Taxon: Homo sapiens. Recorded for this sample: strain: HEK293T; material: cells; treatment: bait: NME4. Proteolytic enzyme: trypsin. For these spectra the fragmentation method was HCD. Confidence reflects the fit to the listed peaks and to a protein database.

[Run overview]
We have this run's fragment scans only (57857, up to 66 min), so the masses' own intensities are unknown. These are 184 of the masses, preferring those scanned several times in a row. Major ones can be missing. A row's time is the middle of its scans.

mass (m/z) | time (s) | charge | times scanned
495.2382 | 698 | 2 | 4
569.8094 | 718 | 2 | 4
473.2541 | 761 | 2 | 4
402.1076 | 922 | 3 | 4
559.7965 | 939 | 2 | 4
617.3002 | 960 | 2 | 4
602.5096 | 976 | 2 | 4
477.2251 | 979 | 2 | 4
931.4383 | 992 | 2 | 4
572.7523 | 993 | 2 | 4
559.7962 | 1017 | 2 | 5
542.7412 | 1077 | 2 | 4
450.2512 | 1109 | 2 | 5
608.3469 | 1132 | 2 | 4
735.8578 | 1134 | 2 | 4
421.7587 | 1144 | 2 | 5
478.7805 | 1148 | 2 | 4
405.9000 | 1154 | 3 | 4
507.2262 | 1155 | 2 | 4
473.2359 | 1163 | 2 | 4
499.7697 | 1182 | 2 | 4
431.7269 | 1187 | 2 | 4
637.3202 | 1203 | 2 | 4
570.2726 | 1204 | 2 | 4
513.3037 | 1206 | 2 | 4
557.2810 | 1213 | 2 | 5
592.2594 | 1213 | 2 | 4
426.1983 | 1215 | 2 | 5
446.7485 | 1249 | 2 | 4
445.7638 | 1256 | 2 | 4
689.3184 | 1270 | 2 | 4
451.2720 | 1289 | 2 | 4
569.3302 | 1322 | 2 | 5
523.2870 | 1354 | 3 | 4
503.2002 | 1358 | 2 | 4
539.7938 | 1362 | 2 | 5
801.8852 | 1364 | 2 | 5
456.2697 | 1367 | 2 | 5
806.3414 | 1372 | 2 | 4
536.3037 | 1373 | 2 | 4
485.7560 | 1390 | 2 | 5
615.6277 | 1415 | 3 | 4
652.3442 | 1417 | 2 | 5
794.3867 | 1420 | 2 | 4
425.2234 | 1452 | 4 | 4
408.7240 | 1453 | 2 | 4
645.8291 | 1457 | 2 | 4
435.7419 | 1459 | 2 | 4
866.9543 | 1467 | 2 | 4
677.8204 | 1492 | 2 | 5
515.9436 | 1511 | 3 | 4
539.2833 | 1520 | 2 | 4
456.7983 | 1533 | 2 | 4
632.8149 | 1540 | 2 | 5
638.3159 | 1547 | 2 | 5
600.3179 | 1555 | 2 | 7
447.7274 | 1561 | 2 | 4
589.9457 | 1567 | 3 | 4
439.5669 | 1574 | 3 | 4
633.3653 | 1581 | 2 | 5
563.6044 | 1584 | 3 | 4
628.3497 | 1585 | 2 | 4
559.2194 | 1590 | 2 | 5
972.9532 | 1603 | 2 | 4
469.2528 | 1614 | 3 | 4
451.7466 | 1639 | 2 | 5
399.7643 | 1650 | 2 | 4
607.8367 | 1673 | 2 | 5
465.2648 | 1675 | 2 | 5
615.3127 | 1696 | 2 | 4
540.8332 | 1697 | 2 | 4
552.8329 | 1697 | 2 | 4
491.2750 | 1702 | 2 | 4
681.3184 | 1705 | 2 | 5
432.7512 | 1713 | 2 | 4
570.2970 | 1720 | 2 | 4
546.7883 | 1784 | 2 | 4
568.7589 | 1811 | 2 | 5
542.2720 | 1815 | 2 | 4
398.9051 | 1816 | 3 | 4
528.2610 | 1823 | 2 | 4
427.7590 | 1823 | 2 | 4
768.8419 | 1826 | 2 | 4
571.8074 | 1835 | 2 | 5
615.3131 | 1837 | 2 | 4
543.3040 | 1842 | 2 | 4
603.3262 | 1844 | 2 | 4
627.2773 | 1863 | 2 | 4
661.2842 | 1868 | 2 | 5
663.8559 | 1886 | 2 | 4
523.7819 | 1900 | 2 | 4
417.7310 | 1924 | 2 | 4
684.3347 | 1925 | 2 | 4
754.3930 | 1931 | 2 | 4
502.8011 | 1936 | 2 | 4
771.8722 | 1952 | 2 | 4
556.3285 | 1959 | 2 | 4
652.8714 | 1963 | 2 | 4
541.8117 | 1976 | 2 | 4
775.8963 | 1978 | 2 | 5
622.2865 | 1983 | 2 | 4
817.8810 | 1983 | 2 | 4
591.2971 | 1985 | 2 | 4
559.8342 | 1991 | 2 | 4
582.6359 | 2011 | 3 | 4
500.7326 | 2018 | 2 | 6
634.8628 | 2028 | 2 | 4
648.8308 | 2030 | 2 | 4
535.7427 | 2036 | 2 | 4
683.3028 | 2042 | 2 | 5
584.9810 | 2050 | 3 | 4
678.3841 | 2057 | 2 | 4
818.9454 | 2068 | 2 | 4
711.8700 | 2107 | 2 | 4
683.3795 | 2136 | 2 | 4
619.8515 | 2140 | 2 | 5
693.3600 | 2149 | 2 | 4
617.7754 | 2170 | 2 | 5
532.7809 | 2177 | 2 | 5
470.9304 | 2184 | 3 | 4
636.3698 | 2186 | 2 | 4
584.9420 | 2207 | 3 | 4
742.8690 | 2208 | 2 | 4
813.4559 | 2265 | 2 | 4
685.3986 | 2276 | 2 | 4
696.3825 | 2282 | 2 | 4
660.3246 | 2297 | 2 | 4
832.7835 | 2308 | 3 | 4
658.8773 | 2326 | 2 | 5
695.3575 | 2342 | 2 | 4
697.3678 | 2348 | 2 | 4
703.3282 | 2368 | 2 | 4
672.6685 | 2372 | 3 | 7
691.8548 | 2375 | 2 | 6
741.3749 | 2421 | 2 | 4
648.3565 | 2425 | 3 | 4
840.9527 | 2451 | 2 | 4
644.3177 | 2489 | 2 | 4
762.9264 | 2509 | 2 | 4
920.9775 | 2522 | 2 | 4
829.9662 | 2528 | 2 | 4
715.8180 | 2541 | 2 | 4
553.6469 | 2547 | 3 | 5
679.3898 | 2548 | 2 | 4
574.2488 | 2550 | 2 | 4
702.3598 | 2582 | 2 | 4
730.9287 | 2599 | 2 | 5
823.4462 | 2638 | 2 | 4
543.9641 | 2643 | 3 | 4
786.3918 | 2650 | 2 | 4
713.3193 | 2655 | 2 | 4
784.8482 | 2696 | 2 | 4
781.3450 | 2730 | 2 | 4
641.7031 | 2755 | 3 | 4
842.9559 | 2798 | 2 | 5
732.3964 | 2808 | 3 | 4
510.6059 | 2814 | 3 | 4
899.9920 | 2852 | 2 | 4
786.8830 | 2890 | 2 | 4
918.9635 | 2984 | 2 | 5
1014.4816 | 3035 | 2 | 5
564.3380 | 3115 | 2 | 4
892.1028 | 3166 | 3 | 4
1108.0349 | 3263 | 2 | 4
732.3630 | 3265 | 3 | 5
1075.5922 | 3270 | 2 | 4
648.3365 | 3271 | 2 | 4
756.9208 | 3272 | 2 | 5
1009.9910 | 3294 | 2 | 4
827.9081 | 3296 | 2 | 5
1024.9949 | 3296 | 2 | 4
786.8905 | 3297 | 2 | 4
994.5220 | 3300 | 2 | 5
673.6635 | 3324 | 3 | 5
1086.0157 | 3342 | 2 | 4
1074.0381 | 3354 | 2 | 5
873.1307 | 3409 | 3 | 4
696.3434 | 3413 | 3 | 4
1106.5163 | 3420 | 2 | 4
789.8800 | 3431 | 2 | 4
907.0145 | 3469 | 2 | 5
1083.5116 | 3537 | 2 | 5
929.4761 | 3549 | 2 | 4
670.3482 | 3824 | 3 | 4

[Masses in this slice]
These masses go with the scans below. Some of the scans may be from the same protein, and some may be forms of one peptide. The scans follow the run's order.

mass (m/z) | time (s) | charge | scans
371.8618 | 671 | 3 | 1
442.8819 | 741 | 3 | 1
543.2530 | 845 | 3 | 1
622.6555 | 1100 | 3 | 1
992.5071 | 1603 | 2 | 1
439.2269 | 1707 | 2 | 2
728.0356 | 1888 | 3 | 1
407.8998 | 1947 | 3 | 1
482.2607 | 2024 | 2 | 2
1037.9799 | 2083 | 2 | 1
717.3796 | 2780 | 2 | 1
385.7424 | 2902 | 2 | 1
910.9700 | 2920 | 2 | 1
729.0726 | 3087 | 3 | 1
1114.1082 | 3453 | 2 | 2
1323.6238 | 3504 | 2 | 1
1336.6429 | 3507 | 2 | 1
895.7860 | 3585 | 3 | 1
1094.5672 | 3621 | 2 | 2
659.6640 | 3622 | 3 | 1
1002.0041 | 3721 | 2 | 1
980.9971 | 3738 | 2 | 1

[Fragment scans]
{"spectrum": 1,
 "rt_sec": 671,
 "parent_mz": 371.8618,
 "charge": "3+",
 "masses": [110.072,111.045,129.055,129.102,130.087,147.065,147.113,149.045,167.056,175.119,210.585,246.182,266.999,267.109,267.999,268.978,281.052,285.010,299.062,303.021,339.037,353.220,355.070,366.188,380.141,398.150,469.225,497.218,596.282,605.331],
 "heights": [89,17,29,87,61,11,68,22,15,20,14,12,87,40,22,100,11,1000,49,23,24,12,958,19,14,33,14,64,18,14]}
Top hit: QKLEAHMEK (confidence 60%)
Fragment matches: 110.072 -> imm. H, 129.102 -> y1-H2O, 130.087 -> y1-NH3, 147.113 -> y1, 353.220 -> b3-NH3, 366.188 -> prec-NH3+++

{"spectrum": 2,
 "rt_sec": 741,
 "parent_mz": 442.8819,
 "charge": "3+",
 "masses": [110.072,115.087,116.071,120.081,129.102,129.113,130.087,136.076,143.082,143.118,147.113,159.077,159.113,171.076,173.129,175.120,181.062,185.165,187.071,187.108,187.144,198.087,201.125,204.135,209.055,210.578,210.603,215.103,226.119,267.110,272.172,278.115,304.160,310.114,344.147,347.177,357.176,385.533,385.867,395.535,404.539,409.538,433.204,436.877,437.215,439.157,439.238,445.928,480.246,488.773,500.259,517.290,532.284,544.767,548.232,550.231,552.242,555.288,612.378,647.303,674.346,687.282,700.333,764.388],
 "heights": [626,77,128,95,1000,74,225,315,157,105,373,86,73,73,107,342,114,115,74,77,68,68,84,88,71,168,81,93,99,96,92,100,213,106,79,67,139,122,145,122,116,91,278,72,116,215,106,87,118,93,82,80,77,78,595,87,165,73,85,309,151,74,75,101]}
Top hit: N(deam)GHEIKVDEER (confidence 98%)
Fragment matches: 110.072 -> imm. H, 129.113 -> imm. R, 175.120 -> y1, 304.160 -> y2, 310.114 -> b3, 344.147 -> internal-VDE, 385.533 -> y9+++, 385.867 -> y9+++ isotope, 404.539 -> y10+++, 433.204 -> y3, 436.877 -> prec-H2O+++, 437.215 -> internal-GHEI, 439.157 -> b4, 500.259 -> y8-H2O++, 548.232 -> y4, 552.242 -> b5, 647.303 -> y5

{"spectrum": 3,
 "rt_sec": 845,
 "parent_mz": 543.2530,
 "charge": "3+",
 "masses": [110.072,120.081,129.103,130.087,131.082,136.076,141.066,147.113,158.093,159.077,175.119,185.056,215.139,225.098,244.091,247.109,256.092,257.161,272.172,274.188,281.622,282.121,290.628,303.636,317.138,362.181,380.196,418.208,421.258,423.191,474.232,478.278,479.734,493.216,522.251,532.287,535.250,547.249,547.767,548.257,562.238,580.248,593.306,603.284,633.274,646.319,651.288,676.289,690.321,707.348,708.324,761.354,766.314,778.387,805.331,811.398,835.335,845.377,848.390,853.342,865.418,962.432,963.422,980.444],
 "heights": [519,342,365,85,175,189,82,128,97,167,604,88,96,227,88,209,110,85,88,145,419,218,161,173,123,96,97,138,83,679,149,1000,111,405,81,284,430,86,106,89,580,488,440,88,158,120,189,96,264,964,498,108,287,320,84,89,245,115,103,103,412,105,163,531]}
Top hit: no peptide assigned

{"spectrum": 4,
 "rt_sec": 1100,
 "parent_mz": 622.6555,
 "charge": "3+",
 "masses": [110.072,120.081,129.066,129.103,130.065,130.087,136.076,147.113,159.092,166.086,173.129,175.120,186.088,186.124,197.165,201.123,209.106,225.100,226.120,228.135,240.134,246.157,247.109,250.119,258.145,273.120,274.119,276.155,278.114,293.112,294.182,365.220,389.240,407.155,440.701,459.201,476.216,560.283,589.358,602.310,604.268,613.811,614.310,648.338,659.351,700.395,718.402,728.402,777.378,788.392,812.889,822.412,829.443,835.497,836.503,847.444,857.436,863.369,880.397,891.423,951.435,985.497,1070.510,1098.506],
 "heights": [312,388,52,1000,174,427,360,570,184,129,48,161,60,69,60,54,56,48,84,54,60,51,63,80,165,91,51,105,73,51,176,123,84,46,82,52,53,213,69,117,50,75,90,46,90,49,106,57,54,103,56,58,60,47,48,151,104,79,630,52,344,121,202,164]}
Top hit: KLNYEENKEESLLEK (confidence 99%)
Fragment matches: 129.103 -> y1-H2O, 130.065 -> y2-NH3++, 130.087 -> y1-NH3, 136.076 -> imm. Y, 147.113 -> y1, 258.145 -> y2-H2O, 276.155 -> y2, 389.240 -> y3, 407.155 -> internal-NYE, 589.358 -> y5, 648.338 -> b5, 700.395 -> y6-H2O, 718.402 -> y6, 777.378 -> b6, 812.889 -> y13++, 847.444 -> y7, 891.423 -> b7

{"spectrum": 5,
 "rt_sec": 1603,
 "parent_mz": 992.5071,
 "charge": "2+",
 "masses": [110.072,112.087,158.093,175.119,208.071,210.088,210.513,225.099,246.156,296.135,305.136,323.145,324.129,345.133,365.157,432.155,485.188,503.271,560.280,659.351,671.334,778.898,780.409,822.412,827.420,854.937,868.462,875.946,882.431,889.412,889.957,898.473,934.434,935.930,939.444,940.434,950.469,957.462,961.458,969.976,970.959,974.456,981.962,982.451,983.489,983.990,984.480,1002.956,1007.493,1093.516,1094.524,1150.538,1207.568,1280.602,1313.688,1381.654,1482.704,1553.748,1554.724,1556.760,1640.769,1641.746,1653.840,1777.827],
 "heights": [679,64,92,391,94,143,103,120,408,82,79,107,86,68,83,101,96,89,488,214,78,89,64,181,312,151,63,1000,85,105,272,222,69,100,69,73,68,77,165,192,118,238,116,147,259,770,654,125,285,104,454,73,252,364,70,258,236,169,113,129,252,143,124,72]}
Top hit: GMPPPLR(me2)GGPGGPGGPGGPMGR (confidence 35%)
Fragment matches: 112.087 -> imm. R-NH3, 158.093 -> y1-NH3, 175.119 -> y1, 365.157 -> b4-H2O, 671.334 -> y7, 882.431 -> y10, 889.957 -> y20-NH3++, 898.473 -> y20++, 939.444 -> y11, 983.489 -> prec-H2O++, 983.990 -> prec-NH3++, 1093.516 -> y13, 1150.538 -> y14, 1207.568 -> y15, 1313.688 -> b15

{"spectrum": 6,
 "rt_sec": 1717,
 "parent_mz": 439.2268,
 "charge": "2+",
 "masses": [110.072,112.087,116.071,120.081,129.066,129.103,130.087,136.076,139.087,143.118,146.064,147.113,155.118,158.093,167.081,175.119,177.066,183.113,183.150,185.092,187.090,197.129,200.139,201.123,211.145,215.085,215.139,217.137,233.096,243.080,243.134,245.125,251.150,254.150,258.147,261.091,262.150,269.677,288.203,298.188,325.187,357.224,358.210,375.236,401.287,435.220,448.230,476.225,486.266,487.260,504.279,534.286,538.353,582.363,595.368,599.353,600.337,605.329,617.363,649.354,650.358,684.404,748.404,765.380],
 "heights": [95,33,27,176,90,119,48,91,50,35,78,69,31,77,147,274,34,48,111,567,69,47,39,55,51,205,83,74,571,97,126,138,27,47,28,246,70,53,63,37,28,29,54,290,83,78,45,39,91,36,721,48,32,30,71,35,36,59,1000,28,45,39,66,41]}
Top hit: EMLESIR (confidence 99%)
Fragment matches: 112.087 -> imm. R-NH3, 158.093 -> y1-NH3, 175.119 -> y1, 183.113 -> internal-SI-H2O, 201.123 -> internal-SI, 215.139 -> internal-LE-CO, 233.096 -> a2, 243.080 -> b2-H2O, 243.134 -> internal-LE, 261.091 -> b2, 288.203 -> y2, 357.224 -> y3-H2O, 358.210 -> y3-NH3, 375.236 -> y3, 486.266 -> y4-H2O, 504.279 -> y4, 599.353 -> y5-H2O, 600.337 -> y5-NH3, 617.363 -> y5, 748.404 -> y6

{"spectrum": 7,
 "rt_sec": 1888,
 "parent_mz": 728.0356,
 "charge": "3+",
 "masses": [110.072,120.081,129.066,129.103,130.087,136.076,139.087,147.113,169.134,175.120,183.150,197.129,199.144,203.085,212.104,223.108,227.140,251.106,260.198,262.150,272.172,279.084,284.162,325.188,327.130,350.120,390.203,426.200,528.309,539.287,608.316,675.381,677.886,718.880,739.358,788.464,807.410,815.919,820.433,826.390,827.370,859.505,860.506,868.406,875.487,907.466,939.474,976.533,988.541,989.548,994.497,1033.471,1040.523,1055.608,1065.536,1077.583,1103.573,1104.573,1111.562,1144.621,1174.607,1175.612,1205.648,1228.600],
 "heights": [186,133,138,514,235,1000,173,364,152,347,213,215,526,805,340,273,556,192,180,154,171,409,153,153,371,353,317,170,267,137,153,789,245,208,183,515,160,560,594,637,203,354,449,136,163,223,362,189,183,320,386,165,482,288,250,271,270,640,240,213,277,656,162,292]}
Top hit: YSSTLPNDVQTTSGDLKLDK (confidence 90%)
Fragment matches: 129.103 -> y1-H2O, 130.087 -> y1-NH3, 136.076 -> imm. Y, 147.113 -> y1, 223.108 -> a2, 251.106 -> b2, 325.188 -> internal-LPN, 327.130 -> internal-PND, 426.200 -> internal-PNDV, 788.464 -> y7, 807.410 -> y15-NH3++, 815.919 -> y15++, 875.487 -> y8, 976.533 -> y9, 1077.583 -> y10, 1205.648 -> y11

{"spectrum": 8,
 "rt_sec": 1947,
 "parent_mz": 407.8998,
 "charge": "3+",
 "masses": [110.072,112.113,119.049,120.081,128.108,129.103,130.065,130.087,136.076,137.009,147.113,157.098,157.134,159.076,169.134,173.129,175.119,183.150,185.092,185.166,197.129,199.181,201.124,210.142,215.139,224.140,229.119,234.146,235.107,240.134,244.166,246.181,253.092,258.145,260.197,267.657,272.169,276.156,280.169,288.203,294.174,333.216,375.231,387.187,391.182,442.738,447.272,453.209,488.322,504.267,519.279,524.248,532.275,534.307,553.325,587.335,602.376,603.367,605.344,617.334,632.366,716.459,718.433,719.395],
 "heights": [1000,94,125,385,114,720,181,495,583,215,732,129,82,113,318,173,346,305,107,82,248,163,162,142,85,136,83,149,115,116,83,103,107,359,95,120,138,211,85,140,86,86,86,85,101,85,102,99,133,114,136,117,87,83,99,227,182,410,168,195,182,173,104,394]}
Top hit: (+26)-LGIHSALLDEK (confidence 90%)
Fragment matches: 110.072 -> imm. H, 112.113 -> a1, 129.103 -> y1-H2O, 130.087 -> y1-NH3, 147.113 -> y1, 169.134 -> a2, 197.129 -> b2, 224.140 -> b4++, 258.145 -> y2-H2O, 267.657 -> b5++, 276.156 -> y2, 294.174 -> b6-H2O++, 391.182 -> y3, 447.272 -> b4, 504.267 -> y4, 534.307 -> b5, 587.335 -> b6-H2O, 605.344 -> b6, 718.433 -> b7

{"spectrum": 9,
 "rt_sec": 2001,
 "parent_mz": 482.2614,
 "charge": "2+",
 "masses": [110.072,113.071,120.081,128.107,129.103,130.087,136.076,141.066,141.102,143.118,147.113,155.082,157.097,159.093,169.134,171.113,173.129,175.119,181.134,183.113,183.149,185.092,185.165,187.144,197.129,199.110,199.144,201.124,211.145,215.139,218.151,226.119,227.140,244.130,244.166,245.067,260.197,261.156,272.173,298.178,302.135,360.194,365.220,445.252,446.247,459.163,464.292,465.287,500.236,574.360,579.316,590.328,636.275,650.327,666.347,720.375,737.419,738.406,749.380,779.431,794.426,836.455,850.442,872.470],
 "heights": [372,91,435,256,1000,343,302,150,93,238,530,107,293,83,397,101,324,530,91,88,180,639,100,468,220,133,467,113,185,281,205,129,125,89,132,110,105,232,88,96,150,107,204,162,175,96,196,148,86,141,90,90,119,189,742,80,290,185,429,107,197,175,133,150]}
Top hit: (+26)-TGISDVFAK (confidence 85%)
Fragment matches: 120.081 -> imm. F, 129.103 -> y1-H2O, 130.087 -> y1-NH3, 147.113 -> y1, 157.097 -> a2, 185.092 -> b2, 201.124 -> y2-NH3, 218.151 -> y2, 298.178 -> b3, 302.135 -> internal-SDV, 365.220 -> y3, 464.292 -> y4, 500.236 -> b5, 579.316 -> y5, 666.347 -> y6, 779.431 -> y7, 836.455 -> y8

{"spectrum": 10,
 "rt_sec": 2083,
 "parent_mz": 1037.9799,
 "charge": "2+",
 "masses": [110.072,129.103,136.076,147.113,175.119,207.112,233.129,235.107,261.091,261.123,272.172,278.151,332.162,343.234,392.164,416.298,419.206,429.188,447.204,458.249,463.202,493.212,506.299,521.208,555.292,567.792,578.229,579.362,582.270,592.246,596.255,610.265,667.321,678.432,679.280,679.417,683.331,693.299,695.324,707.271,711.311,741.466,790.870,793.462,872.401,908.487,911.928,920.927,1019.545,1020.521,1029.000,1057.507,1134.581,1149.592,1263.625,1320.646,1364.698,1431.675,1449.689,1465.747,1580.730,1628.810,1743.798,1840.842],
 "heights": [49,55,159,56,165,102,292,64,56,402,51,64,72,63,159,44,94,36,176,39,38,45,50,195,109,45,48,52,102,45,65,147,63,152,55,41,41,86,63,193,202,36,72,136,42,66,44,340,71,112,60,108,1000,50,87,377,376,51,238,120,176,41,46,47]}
Top hit: AYPYMEGEPEDDVYLKR (confidence 99%)
Fragment matches: 136.076 -> imm. Y, 175.119 -> y1, 207.112 -> a2, 233.129 -> internal-YP-CO, 235.107 -> b2, 261.091 -> internal-ME, 261.123 -> internal-YP, 332.162 -> b3, 392.164 -> internal-PYM, 416.298 -> y3, 521.208 -> internal-PYME, 567.792 -> y9++, 578.229 -> internal-PYMEG, 579.362 -> y4, 678.432 -> y5, 707.271 -> internal-PYMEGE, 790.870 -> y13++, 793.462 -> y6, 872.401 -> y14++, 908.487 -> y7, 911.928 -> y15-H2O++, 920.927 -> y15++, 1134.581 -> y9, 1263.625 -> y10, 1320.646 -> y11, 1431.675 -> y12-H2O, 1449.689 -> y12, 1580.730 -> y13, 1743.798 -> y14, 1840.842 -> y15

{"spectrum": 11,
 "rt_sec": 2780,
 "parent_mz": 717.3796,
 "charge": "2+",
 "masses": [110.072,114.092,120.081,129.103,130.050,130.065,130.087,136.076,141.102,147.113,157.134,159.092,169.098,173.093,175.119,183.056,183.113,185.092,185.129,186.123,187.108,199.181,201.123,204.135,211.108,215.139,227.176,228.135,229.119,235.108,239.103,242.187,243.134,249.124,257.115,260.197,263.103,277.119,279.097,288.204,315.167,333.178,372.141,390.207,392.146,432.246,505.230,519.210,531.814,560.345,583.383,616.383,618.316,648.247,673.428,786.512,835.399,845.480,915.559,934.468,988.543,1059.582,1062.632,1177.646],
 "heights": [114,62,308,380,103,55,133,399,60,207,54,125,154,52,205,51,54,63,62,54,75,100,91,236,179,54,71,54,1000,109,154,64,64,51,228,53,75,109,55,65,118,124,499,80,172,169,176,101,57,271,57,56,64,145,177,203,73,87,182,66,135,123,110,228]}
Top hit: (ac)-DVDFELIKVEGK (confidence 90%)
Fragment matches: 120.081 -> imm. F, 129.103 -> y1-H2O, 130.050 -> a1, 130.087 -> y1-NH3, 147.113 -> y1, 186.123 -> y2-H2O, 187.108 -> y2-NH3, 199.181 -> internal-LI-CO, 204.135 -> y2, 215.139 -> internal-EL-CO, 227.176 -> internal-LI, 229.119 -> a2, 235.108 -> internal-DF-CO, 239.103 -> b2-H2O, 242.187 -> internal-IK, 243.134 -> internal-EL, 249.124 -> internal-FE-CO, 257.115 -> b2, 263.103 -> internal-DF, 277.119 -> internal-FE, 315.167 -> y3-H2O, 333.178 -> y3, 372.141 -> b3, 392.146 -> internal-DFE, 432.246 -> y4, 505.230 -> internal-DFEL, 519.210 -> b4, 531.814 -> y9++, 560.345 -> y5, 648.247 -> b5, 673.428 -> y6, 786.512 -> y7, 915.559 -> y8, 1062.632 -> y9, 1177.646 -> y10

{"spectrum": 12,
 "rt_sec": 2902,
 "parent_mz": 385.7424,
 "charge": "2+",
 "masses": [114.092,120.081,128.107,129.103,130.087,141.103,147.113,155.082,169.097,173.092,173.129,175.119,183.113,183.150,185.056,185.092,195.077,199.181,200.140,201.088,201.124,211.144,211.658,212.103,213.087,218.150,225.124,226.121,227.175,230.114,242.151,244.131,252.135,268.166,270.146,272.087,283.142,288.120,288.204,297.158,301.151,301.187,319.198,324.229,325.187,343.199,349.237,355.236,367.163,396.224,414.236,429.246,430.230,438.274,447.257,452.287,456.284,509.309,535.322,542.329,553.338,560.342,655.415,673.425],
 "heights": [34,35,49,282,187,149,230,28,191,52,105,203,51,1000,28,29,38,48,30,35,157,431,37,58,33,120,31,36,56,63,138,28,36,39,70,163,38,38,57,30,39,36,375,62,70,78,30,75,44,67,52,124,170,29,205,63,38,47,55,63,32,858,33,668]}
Top hit: PLIQTAK (confidence 99%)
Fragment matches: 129.103 -> y1-H2O, 130.087 -> y1-NH3, 147.113 -> y1, 155.082 -> internal-TA-H2O, 173.092 -> internal-TA, 183.150 -> a2, 199.181 -> internal-LI-CO, 200.140 -> y2-H2O, 201.124 -> y2-NH3, 211.144 -> b2, 212.103 -> internal-QT-H2O, 218.150 -> y2, 227.175 -> internal-LI, 230.114 -> internal-QT, 242.151 -> internal-IQ, 283.142 -> internal-QTA-H2O, 301.151 -> internal-QTA, 301.187 -> y3-H2O, 319.198 -> y3, 324.229 -> b3, 325.187 -> internal-IQT-H2O, 343.199 -> internal-IQT, 355.236 -> internal-LIQ, 414.236 -> internal-IQTA, 429.246 -> y4-H2O, 430.230 -> y4-NH3, 447.257 -> y4, 452.287 -> b4, 456.284 -> internal-LIQT, 535.322 -> b5-H2O, 542.329 -> y5-H2O, 553.338 -> b5, 560.342 -> y5, 655.415 -> y6-H2O, 673.425 -> y6

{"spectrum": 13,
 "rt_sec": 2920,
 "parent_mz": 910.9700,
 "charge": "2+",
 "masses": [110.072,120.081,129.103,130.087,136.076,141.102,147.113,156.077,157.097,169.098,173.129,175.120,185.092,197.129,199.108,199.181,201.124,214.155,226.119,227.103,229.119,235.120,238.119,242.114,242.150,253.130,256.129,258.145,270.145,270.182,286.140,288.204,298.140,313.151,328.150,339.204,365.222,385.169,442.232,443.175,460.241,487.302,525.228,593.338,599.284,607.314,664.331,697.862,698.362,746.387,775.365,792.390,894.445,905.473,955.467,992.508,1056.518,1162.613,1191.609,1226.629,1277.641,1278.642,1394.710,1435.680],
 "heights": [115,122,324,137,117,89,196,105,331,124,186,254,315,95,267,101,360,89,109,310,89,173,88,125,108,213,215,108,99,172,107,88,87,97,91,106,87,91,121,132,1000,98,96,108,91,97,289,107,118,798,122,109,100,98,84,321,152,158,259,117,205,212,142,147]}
Top hit: SLEPPAGLTTSNFSLMR (confidence 90%)
Fragment matches: 120.081 -> imm. F, 173.129 -> a2, 175.120 -> y1, 201.124 -> b2, 226.119 -> internal-PAG, 242.150 -> internal-AGL, 339.204 -> internal-PAGL, 697.862 -> y13++, 698.362 -> y13++ isotope, 746.387 -> y14++, 955.467 -> y8, 1056.518 -> y9, 1226.629 -> y11, 1394.710 -> y13
Likely interfering peptide: GVISSVDGISLQGFPSEK [z=2] - 147.113 -> y1, 157.097 -> b2, 270.182 -> b3, 460.241 -> y4, 607.314 -> y5, 664.331 -> y6, 792.390 -> y7, 905.473 -> y8, 992.508 -> y9, 1162.613 -> y11, 1277.641 -> y12

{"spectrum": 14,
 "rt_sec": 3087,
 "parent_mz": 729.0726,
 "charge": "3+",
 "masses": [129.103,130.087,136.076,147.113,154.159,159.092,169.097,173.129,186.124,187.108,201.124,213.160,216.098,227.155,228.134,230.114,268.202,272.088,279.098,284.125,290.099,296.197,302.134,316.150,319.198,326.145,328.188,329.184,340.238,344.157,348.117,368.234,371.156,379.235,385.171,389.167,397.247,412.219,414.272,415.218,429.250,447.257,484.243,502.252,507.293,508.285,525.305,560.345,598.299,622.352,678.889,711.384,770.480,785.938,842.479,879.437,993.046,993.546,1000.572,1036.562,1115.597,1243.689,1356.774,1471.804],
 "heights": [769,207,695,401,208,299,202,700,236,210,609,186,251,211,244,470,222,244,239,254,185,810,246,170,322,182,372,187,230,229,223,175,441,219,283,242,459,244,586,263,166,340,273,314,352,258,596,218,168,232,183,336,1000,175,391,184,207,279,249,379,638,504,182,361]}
Compared with scan 12, this peptide measures about 1414.73 Da heavier. Shared peaks include scan 12's y1, y3, y4 and y5.
Top hit: ISDSVLVDIKDTEPLIQTAK (confidence 99%)
Fragment matches: 129.103 -> y1-H2O, 130.087 -> y1-NH3, 147.113 -> y1, 169.097 -> internal-SV-H2O, 173.129 -> a2, 187.108 -> internal-SV, 201.124 -> b2, 213.160 -> internal-VL, 230.114 -> internal-QT, 272.088 -> internal-SDS-H2O, 284.125 -> internal-DSV-H2O, 290.099 -> internal-SDS, 302.134 -> internal-DSV, 316.150 -> b3, 319.198 -> y3, 328.188 -> internal-LVD, 385.171 -> b4-H2O, 389.167 -> internal-SDSV, 415.218 -> internal-DSVL, 429.250 -> y4-H2O, 447.257 -> y4, 484.243 -> b5-H2O, 502.252 -> b5, 560.345 -> y5, 622.352 -> y11++, 678.889 -> y12++, 770.480 -> y7, 785.938 -> y14++, 842.479 -> y15++, 993.046 -> y18++, 993.546 -> y18++ isotope, 1000.572 -> y9, 1036.562 -> y19++, 1115.597 -> y10, 1243.689 -> y11, 1356.774 -> y12, 1471.804 -> y13

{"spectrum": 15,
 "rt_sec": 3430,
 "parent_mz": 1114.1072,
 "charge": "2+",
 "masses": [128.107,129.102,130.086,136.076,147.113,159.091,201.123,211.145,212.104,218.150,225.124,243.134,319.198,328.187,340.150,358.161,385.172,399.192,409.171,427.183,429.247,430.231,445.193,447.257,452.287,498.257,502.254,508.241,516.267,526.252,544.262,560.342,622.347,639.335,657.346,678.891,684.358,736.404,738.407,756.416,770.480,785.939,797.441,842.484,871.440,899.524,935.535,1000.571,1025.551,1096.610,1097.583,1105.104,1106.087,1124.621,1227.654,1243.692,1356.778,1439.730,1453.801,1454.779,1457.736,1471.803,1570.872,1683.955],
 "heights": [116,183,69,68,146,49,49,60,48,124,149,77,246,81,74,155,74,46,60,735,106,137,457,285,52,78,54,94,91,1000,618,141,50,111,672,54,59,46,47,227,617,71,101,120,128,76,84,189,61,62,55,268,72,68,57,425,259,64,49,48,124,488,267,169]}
Relative to scan 14, the neutral mass is about 42.00 Da heavier. The peaks in common include scan 14's y9, y11, y11++, y12, y12++, y13, y14++ and y15++. Shifted by that mass: scan 14's b2 to 243.134, b3 to 358.161, b5 to 544.262.
Top hit: (ac)-ISDSVLVDIKDTEPLIQTAK (confidence 90%)
Fragment matches: 128.107 -> a1, 129.102 -> y1-H2O, 130.086 -> y1-NH3, 147.113 -> y1, 201.123 -> y2-NH3, 211.145 -> internal-PL, 218.150 -> y2, 225.124 -> b2-H2O, 243.134 -> b2, 319.198 -> y3, 328.187 -> internal-LVD, 340.150 -> b3-H2O, 358.161 -> b3, 427.183 -> b4-H2O, 429.247 -> y4-H2O, 430.231 -> y4-NH3, 445.193 -> b4, 447.257 -> y4, 452.287 -> internal-PLIQ, 516.267 -> a5, 526.252 -> b5-H2O, 544.262 -> b5, 560.342 -> y5, 622.347 -> y11++, 639.335 -> b6-H2O, 657.346 -> b6, 678.891 -> y12++, 736.404 -> y13++, 738.407 -> b7-H2O, 756.416 -> b7, 770.480 -> y7, 785.939 -> y14++, 842.484 -> y15++, 871.440 -> b8, 899.524 -> y8, 935.535 -> y17++, 1000.571 -> y9, 1097.583 -> y10-H2O, 1105.104 -> prec-H2O++, 1227.654 -> b11, 1243.692 -> y11, 1356.778 -> y12, 1439.730 -> b13-H2O, 1453.801 -> y13-H2O, 1454.779 -> y13-NH3, 1457.736 -> b13, 1471.803 -> y13, 1570.872 -> y14, 1683.955 -> y15

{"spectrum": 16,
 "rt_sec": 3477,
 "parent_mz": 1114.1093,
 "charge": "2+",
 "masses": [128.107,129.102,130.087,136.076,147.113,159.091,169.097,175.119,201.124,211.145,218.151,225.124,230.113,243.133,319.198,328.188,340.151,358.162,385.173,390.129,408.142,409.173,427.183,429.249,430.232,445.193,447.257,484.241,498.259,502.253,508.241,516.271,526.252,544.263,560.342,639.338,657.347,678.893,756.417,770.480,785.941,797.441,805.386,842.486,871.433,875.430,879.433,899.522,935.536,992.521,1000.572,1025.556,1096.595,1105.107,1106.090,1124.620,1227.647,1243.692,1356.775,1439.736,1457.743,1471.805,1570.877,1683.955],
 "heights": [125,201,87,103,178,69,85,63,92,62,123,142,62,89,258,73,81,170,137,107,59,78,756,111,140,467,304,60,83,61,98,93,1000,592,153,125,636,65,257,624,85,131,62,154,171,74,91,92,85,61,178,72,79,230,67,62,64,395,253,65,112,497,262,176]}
The same precursor as scan 15. Shared peaks include scan 15's y12, y12++, y13, y14, y14++, y15, y15++ and y17++.
Top hit: (ac)-ISDSVLVDIKDTEPLIQTAK (confidence 90%)
Fragment matches: 128.107 -> a1, 129.102 -> y1-H2O, 130.087 -> y1-NH3, 147.113 -> y1, 201.124 -> y2-NH3, 211.145 -> internal-PL, 218.151 -> y2, 225.124 -> b2-H2O, 230.113 -> internal-QT, 243.133 -> b2, 319.198 -> y3, 328.188 -> internal-LVD, 340.151 -> b3-H2O, 358.162 -> b3, 427.183 -> b4-H2O, 429.249 -> y4-H2O, 430.232 -> y4-NH3, 445.193 -> b4, 447.257 -> y4, 516.271 -> a5, 526.252 -> b5-H2O, 544.263 -> b5, 560.342 -> y5, 639.338 -> b6-H2O, 657.347 -> b6, 678.893 -> y12++, 756.417 -> b7, 770.480 -> y7, 785.941 -> y14++, 842.486 -> y15++, 899.522 -> y8, 935.536 -> y17++, 1000.572 -> y9, 1105.107 -> prec-H2O++, 1227.647 -> b11, 1243.692 -> y11, 1356.775 -> y12, 1439.736 -> b13-H2O, 1457.743 -> b13, 1471.805 -> y13, 1570.877 -> y14, 1683.955 -> y15

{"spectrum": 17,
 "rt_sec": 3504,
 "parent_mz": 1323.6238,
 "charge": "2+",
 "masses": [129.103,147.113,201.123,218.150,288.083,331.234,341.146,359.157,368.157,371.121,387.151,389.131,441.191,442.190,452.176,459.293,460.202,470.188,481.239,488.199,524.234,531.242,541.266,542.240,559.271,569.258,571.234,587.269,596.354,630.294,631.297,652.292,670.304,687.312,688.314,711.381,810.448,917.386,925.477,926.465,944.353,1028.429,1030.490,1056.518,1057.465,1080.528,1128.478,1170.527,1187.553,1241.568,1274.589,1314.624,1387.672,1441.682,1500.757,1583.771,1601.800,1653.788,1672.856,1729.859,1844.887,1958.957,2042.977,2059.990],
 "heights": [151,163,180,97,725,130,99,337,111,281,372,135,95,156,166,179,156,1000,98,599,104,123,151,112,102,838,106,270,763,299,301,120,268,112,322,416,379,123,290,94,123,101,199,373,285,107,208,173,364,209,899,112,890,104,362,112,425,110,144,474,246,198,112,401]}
Top hit: DGDVTVTNDGATILSMMDVDHQIAK (confidence 99%)
Fragment matches: 129.103 -> y1-H2O, 147.113 -> y1, 201.123 -> y2-NH3, 218.150 -> y2, 288.083 -> b3, 331.234 -> y3, 359.157 -> a4, 387.151 -> b4, 459.293 -> y4, 460.202 -> a5, 470.188 -> b5-H2O, 488.199 -> b5, 559.271 -> a6, 569.258 -> b6-H2O, 587.269 -> b6, 596.354 -> y5, 670.304 -> b7-H2O, 688.314 -> b7, 711.381 -> y6, 810.448 -> y7, 917.386 -> b9, 925.477 -> y8, 1028.429 -> b11-NH3, 1030.490 -> y19++, 1056.518 -> y9, 1128.478 -> b12-H2O, 1170.527 -> y10-NH3, 1187.553 -> y10, 1241.568 -> b13-H2O, 1274.589 -> y11, 1314.624 -> prec-H2O++, 1387.672 -> y12, 1441.682 -> b15-H2O, 1500.757 -> y13, 1601.800 -> y14, 1672.856 -> y15, 1729.859 -> y16, 1844.887 -> y17, 1958.957 -> y18, 2042.977 -> y19-NH3, 2059.990 -> y19

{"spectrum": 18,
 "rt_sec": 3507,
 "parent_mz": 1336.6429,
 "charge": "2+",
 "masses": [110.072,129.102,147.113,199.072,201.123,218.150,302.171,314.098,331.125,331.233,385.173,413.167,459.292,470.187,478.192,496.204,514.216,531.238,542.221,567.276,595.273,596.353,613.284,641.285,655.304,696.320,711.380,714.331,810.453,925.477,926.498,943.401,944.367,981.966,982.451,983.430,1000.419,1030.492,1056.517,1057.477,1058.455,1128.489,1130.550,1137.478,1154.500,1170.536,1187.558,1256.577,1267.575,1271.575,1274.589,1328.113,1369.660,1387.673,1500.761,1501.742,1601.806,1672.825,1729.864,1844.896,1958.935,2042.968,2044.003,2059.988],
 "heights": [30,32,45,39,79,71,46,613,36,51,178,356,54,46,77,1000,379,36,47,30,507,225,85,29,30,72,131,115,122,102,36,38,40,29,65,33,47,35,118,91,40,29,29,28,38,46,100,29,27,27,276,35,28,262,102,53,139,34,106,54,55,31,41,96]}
Against scan 17, the neutral mass is about 26.04 Da heavier. Shared peaks include that scan's y12, y13, y14, y16, y17, y18, y19 and y19++.
Top hit: (+26)-DGDVTVTNDGATILSMMDVDHQIAK (confidence 90%)
Fragment matches: 110.072 -> imm. H, 129.102 -> y1-H2O, 147.113 -> y1, 199.072 -> b2, 201.123 -> y2-NH3, 218.150 -> y2, 302.171 -> internal-TVT, 314.098 -> b3, 331.125 -> internal-TND, 331.233 -> y3, 385.173 -> a4, 413.167 -> b4, 459.292 -> y4, 496.204 -> b5-H2O, 514.216 -> b5, 595.273 -> b6-H2O, 596.353 -> y5, 613.284 -> b6, 696.320 -> b7-H2O, 711.380 -> y6, 714.331 -> b7, 810.453 -> y7, 925.477 -> y8, 943.401 -> b9, 1000.419 -> b10, 1030.492 -> y19++, 1056.517 -> y9, 1130.550 -> y21++, 1154.500 -> b12-H2O, 1170.536 -> y10-NH3, 1187.558 -> y10, 1256.577 -> y11-H2O, 1267.575 -> b13-H2O, 1274.589 -> y11, 1328.113 -> prec-NH3++, 1369.660 -> y12-H2O, 1387.673 -> y12, 1500.761 -> y13, 1601.806 -> y14, 1729.864 -> y16, 1844.896 -> y17, 1958.935 -> y18, 2042.968 -> y19-NH3, 2059.988 -> y19

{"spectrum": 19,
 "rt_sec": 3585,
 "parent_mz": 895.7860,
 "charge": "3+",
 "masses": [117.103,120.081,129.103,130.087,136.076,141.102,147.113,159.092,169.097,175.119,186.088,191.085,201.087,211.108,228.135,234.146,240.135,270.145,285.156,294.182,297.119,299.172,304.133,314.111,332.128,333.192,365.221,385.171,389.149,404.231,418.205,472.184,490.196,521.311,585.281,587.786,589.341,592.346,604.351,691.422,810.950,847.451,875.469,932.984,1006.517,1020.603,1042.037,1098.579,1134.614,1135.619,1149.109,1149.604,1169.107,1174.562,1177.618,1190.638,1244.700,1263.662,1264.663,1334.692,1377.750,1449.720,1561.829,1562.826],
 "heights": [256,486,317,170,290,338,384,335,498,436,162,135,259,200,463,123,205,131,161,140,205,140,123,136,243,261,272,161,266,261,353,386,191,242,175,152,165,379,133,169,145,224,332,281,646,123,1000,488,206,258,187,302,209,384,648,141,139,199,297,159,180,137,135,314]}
Top hit: (ac)-ASMGTLAFDEYGRPFLIIKDQDR (confidence 99%)
Fragment matches: 120.081 -> imm. F, 136.076 -> imm. Y, 175.119 -> y1, 201.087 -> b2, 304.133 -> a3, 332.128 -> b3, 389.149 -> b4, 418.205 -> y3, 472.184 -> b5-H2O, 490.196 -> b5, 810.950 -> y13++, 875.469 -> y14++, 932.984 -> y15++, 1006.517 -> y16++, 1042.037 -> y17++, 1098.579 -> y18++, 1149.109 -> y19++, 1149.604 -> y19++ isotope, 1169.107 -> y20-NH3++, 1177.618 -> y20++, 1244.700 -> y10
Likely interfering peptide: VQGGALEDSQLVAGVAFK [z=2] - 147.113 -> y1, 228.135 -> b2, 285.156 -> b3, 294.182 -> y2, 365.221 -> y3, 521.311 -> y5, 592.346 -> y6, 1134.614 -> y11, 1263.662 -> y12, 1561.829 -> y16

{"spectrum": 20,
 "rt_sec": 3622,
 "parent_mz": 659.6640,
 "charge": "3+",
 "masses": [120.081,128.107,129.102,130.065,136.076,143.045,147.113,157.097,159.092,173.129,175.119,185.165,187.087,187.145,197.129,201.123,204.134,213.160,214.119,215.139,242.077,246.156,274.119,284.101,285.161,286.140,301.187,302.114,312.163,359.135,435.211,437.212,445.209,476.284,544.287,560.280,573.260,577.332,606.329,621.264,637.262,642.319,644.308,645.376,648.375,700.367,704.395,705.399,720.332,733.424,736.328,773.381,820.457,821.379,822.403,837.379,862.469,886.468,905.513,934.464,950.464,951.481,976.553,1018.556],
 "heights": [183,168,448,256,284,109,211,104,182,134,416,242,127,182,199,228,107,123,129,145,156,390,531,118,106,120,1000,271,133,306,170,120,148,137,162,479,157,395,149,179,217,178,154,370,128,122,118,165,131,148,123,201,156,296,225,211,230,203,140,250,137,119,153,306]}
Top hit: QMAEIAVNAVLTVADM(ox)ER (confidence 85%)
Fragment matches: 175.119 -> y1, 573.260 -> y5-CH4SO, 637.262 -> y5, 644.308 -> b6, 736.328 -> y6, 773.381 -> y7-CH4SO, 837.379 -> y7, 886.468 -> y8-CH4SO, 950.464 -> y8
Likely interfering peptide: DWGVDVFTVPGK [z=2] - 147.113 -> y1, 204.134 -> y2, 301.187 -> y3, 302.114 -> b2, 359.135 -> b3, 648.375 -> y6, 862.469 -> y8, 1018.556 -> y10

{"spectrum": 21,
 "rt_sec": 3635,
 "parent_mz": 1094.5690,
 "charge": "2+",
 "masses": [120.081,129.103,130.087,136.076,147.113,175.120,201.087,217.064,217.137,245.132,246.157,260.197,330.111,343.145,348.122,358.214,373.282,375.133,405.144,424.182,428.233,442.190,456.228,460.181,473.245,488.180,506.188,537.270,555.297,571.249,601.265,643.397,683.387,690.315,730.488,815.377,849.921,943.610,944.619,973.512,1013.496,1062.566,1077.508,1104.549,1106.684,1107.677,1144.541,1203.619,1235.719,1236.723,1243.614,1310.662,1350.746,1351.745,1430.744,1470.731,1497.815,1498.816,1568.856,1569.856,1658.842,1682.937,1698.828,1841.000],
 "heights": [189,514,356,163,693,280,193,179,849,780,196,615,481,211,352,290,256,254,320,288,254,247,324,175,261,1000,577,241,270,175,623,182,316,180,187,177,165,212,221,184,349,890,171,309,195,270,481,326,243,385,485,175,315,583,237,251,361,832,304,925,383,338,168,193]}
Top hit: (carb)-ASM(ox)GTLAFDEYGRPFLIIK (confidence 50%)
Fragment matches: 120.081 -> imm. F, 129.103 -> y1-H2O, 130.087 -> y1-NH3, 136.076 -> imm. Y, 147.113 -> y1, 260.197 -> y2, 373.282 -> y3, 730.488 -> y6, 943.610 -> y8, 944.619 -> y8 isotope, 1062.566 -> prec-CH4SO++, 1106.684 -> y9, 1235.719 -> y10, 1350.746 -> y11, 1497.815 -> y12, 1568.856 -> y13

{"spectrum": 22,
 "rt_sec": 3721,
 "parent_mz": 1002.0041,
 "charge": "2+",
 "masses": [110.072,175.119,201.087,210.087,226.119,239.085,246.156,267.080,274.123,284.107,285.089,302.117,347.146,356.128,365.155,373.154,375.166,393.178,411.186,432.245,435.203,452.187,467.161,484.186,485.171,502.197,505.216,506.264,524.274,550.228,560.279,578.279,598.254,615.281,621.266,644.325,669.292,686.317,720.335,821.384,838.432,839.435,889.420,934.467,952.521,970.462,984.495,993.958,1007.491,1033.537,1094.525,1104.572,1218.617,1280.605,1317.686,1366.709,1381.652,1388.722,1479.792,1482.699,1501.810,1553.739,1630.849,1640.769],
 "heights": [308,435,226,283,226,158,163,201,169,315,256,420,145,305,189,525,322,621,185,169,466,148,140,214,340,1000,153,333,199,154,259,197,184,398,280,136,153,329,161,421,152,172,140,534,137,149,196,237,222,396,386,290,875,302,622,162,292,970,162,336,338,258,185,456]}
Top hit: (+26)-QM(ox)AEIAVNAVLTVADMER (confidence 75%)
Fragment matches: 175.119 -> y1, 201.087 -> internal-AE, 274.123 -> a2, 284.107 -> b2-H2O, 285.089 -> b2-NH3, 302.117 -> b2, 356.128 -> b3-NH3, 373.154 -> b3, 435.203 -> y3, 484.186 -> b4-H2O, 485.171 -> b4-NH3, 502.197 -> b4, 550.228 -> y4, 598.254 -> b5-NH3, 615.281 -> b5, 621.266 -> y5, 669.292 -> b6-NH3, 686.317 -> b6, 720.335 -> y6, 821.384 -> y7, 934.467 -> y8, 970.462 -> b9, 1033.537 -> y9, 1104.572 -> y10, 1218.617 -> y11, 1317.686 -> y12, 1388.722 -> y13, 1501.810 -> y14, 1630.849 -> y15

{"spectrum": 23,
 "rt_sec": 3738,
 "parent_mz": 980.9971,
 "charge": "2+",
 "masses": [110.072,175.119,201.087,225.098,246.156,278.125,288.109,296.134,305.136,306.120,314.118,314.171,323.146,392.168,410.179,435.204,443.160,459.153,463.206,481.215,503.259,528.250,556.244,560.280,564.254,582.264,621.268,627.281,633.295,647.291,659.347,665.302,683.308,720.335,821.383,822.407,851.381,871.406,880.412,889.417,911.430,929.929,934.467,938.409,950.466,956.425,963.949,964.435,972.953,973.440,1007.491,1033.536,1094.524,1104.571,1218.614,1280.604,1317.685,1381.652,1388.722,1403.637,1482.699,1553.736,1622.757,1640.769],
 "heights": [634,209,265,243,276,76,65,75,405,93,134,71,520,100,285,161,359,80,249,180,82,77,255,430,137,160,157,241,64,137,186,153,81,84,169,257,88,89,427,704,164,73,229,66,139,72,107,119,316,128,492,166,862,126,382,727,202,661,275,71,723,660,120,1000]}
Relative to scan 20, the neutral mass is about 15.99 Da lighter. The peaks in common include that scan's y1. Moved by the same mass: that scan's y5 to 621.268, y6 to 720.335, y7 to 821.383, y8 to 934.467.
Top hit: QMAEIAVNAVLTVADMER (confidence 99%)
Fragment matches: 175.119 -> y1, 314.118 -> b3-NH3, 314.171 -> internal-AEI, 435.204 -> y3, 443.160 -> b4-NH3, 556.244 -> b5-NH3, 621.268 -> y5, 627.281 -> b6-NH3, 659.347 -> y12++, 720.335 -> y6, 821.383 -> y7, 911.430 -> b9-NH3, 934.467 -> y8, 1033.536 -> y9, 1104.571 -> y10, 1218.614 -> y11, 1317.685 -> y12, 1388.722 -> y13

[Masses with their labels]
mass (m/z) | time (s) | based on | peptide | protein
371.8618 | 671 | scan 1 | QKLEAHMEK (uncertain) | HOOK1, if the peptide is right
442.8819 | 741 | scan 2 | N(deam)GHEIKVDEER | MRPL1
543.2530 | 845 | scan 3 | no label | -
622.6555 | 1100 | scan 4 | KLNYEENKEESLLEK | SMC2
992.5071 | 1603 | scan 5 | GMPPPLR(me2)GGPGGPGGPGGPMGR (only a guess) | EWSR1, if the peptide is right
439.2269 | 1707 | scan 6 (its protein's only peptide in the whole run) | EMLESIR | BBS1 (rests on one peptide)
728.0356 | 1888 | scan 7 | YSSTLPNDVQTTSGDLKLDK | MTNAP1
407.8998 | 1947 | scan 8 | (+26)-LGIHSALLDEK | GLRX5
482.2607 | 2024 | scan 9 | (+26)-TGISDVFAK | NCL
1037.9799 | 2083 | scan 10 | AYPYMEGEPEDDVYLKR | MRPL1
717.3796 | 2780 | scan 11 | (ac)-DVDFELIKVEGK | CCT5
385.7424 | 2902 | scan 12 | PLIQTAK | CCT5
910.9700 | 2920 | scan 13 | SLEPPAGLTTSNFSLMR | MTNAP1
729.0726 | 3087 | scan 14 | ISDSVLVDIKDTEPLIQTAK | CCT5
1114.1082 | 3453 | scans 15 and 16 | (ac)-ISDSVLVDIKDTEPLIQTAK | CCT5
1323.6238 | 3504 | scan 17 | DGDVTVTNDGATILSMMDVDHQIAK | CCT5
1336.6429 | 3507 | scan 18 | (+26)-DGDVTVTNDGATILSMMDVDHQIAK | CCT5
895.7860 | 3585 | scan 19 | (ac)-ASMGTLAFDEYGRPFLIIKDQDR | CCT5
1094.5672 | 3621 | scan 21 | (carb)-ASM(ox)GTLAFDEYGRPFLIIK (only a guess) | CCT5, if the peptide is right
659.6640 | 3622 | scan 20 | QMAEIAVNAVLTVADM(ox)ER | CCT5
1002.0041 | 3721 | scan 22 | (+26)-QM(ox)AEIAVNAVLTVADMER (uncertain) | CCT5, if the peptide is right
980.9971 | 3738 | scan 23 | QMAEIAVNAVLTVADMER | CCT5

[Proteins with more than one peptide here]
- Scans 2 and 10: 2 peptides of Large ribosomal subunit protein uL1m (MRPL1, Q9BYD6). These scans cover residues 74-90 and 239-249 of its 325 residues.
- Scans 7 and 13: 2 peptides of Mitochondrial nucleoid-associated protein 1 (MTNAP1, Q9BSJ5). These scans cover residues 189-208 and 517-533 of its 609 residues.
- Scans 11, 12, 14, 15, 16, 17, 18, 19, 20 and 23: 6 peptides of T-complex protein 1 subunit epsilon (CCT5, P48643). These scans cover residues 2-24, 65-89, 151-170, 184-201 and 203-214 of its 541 residues. Scans 21 and 22 may belong here too.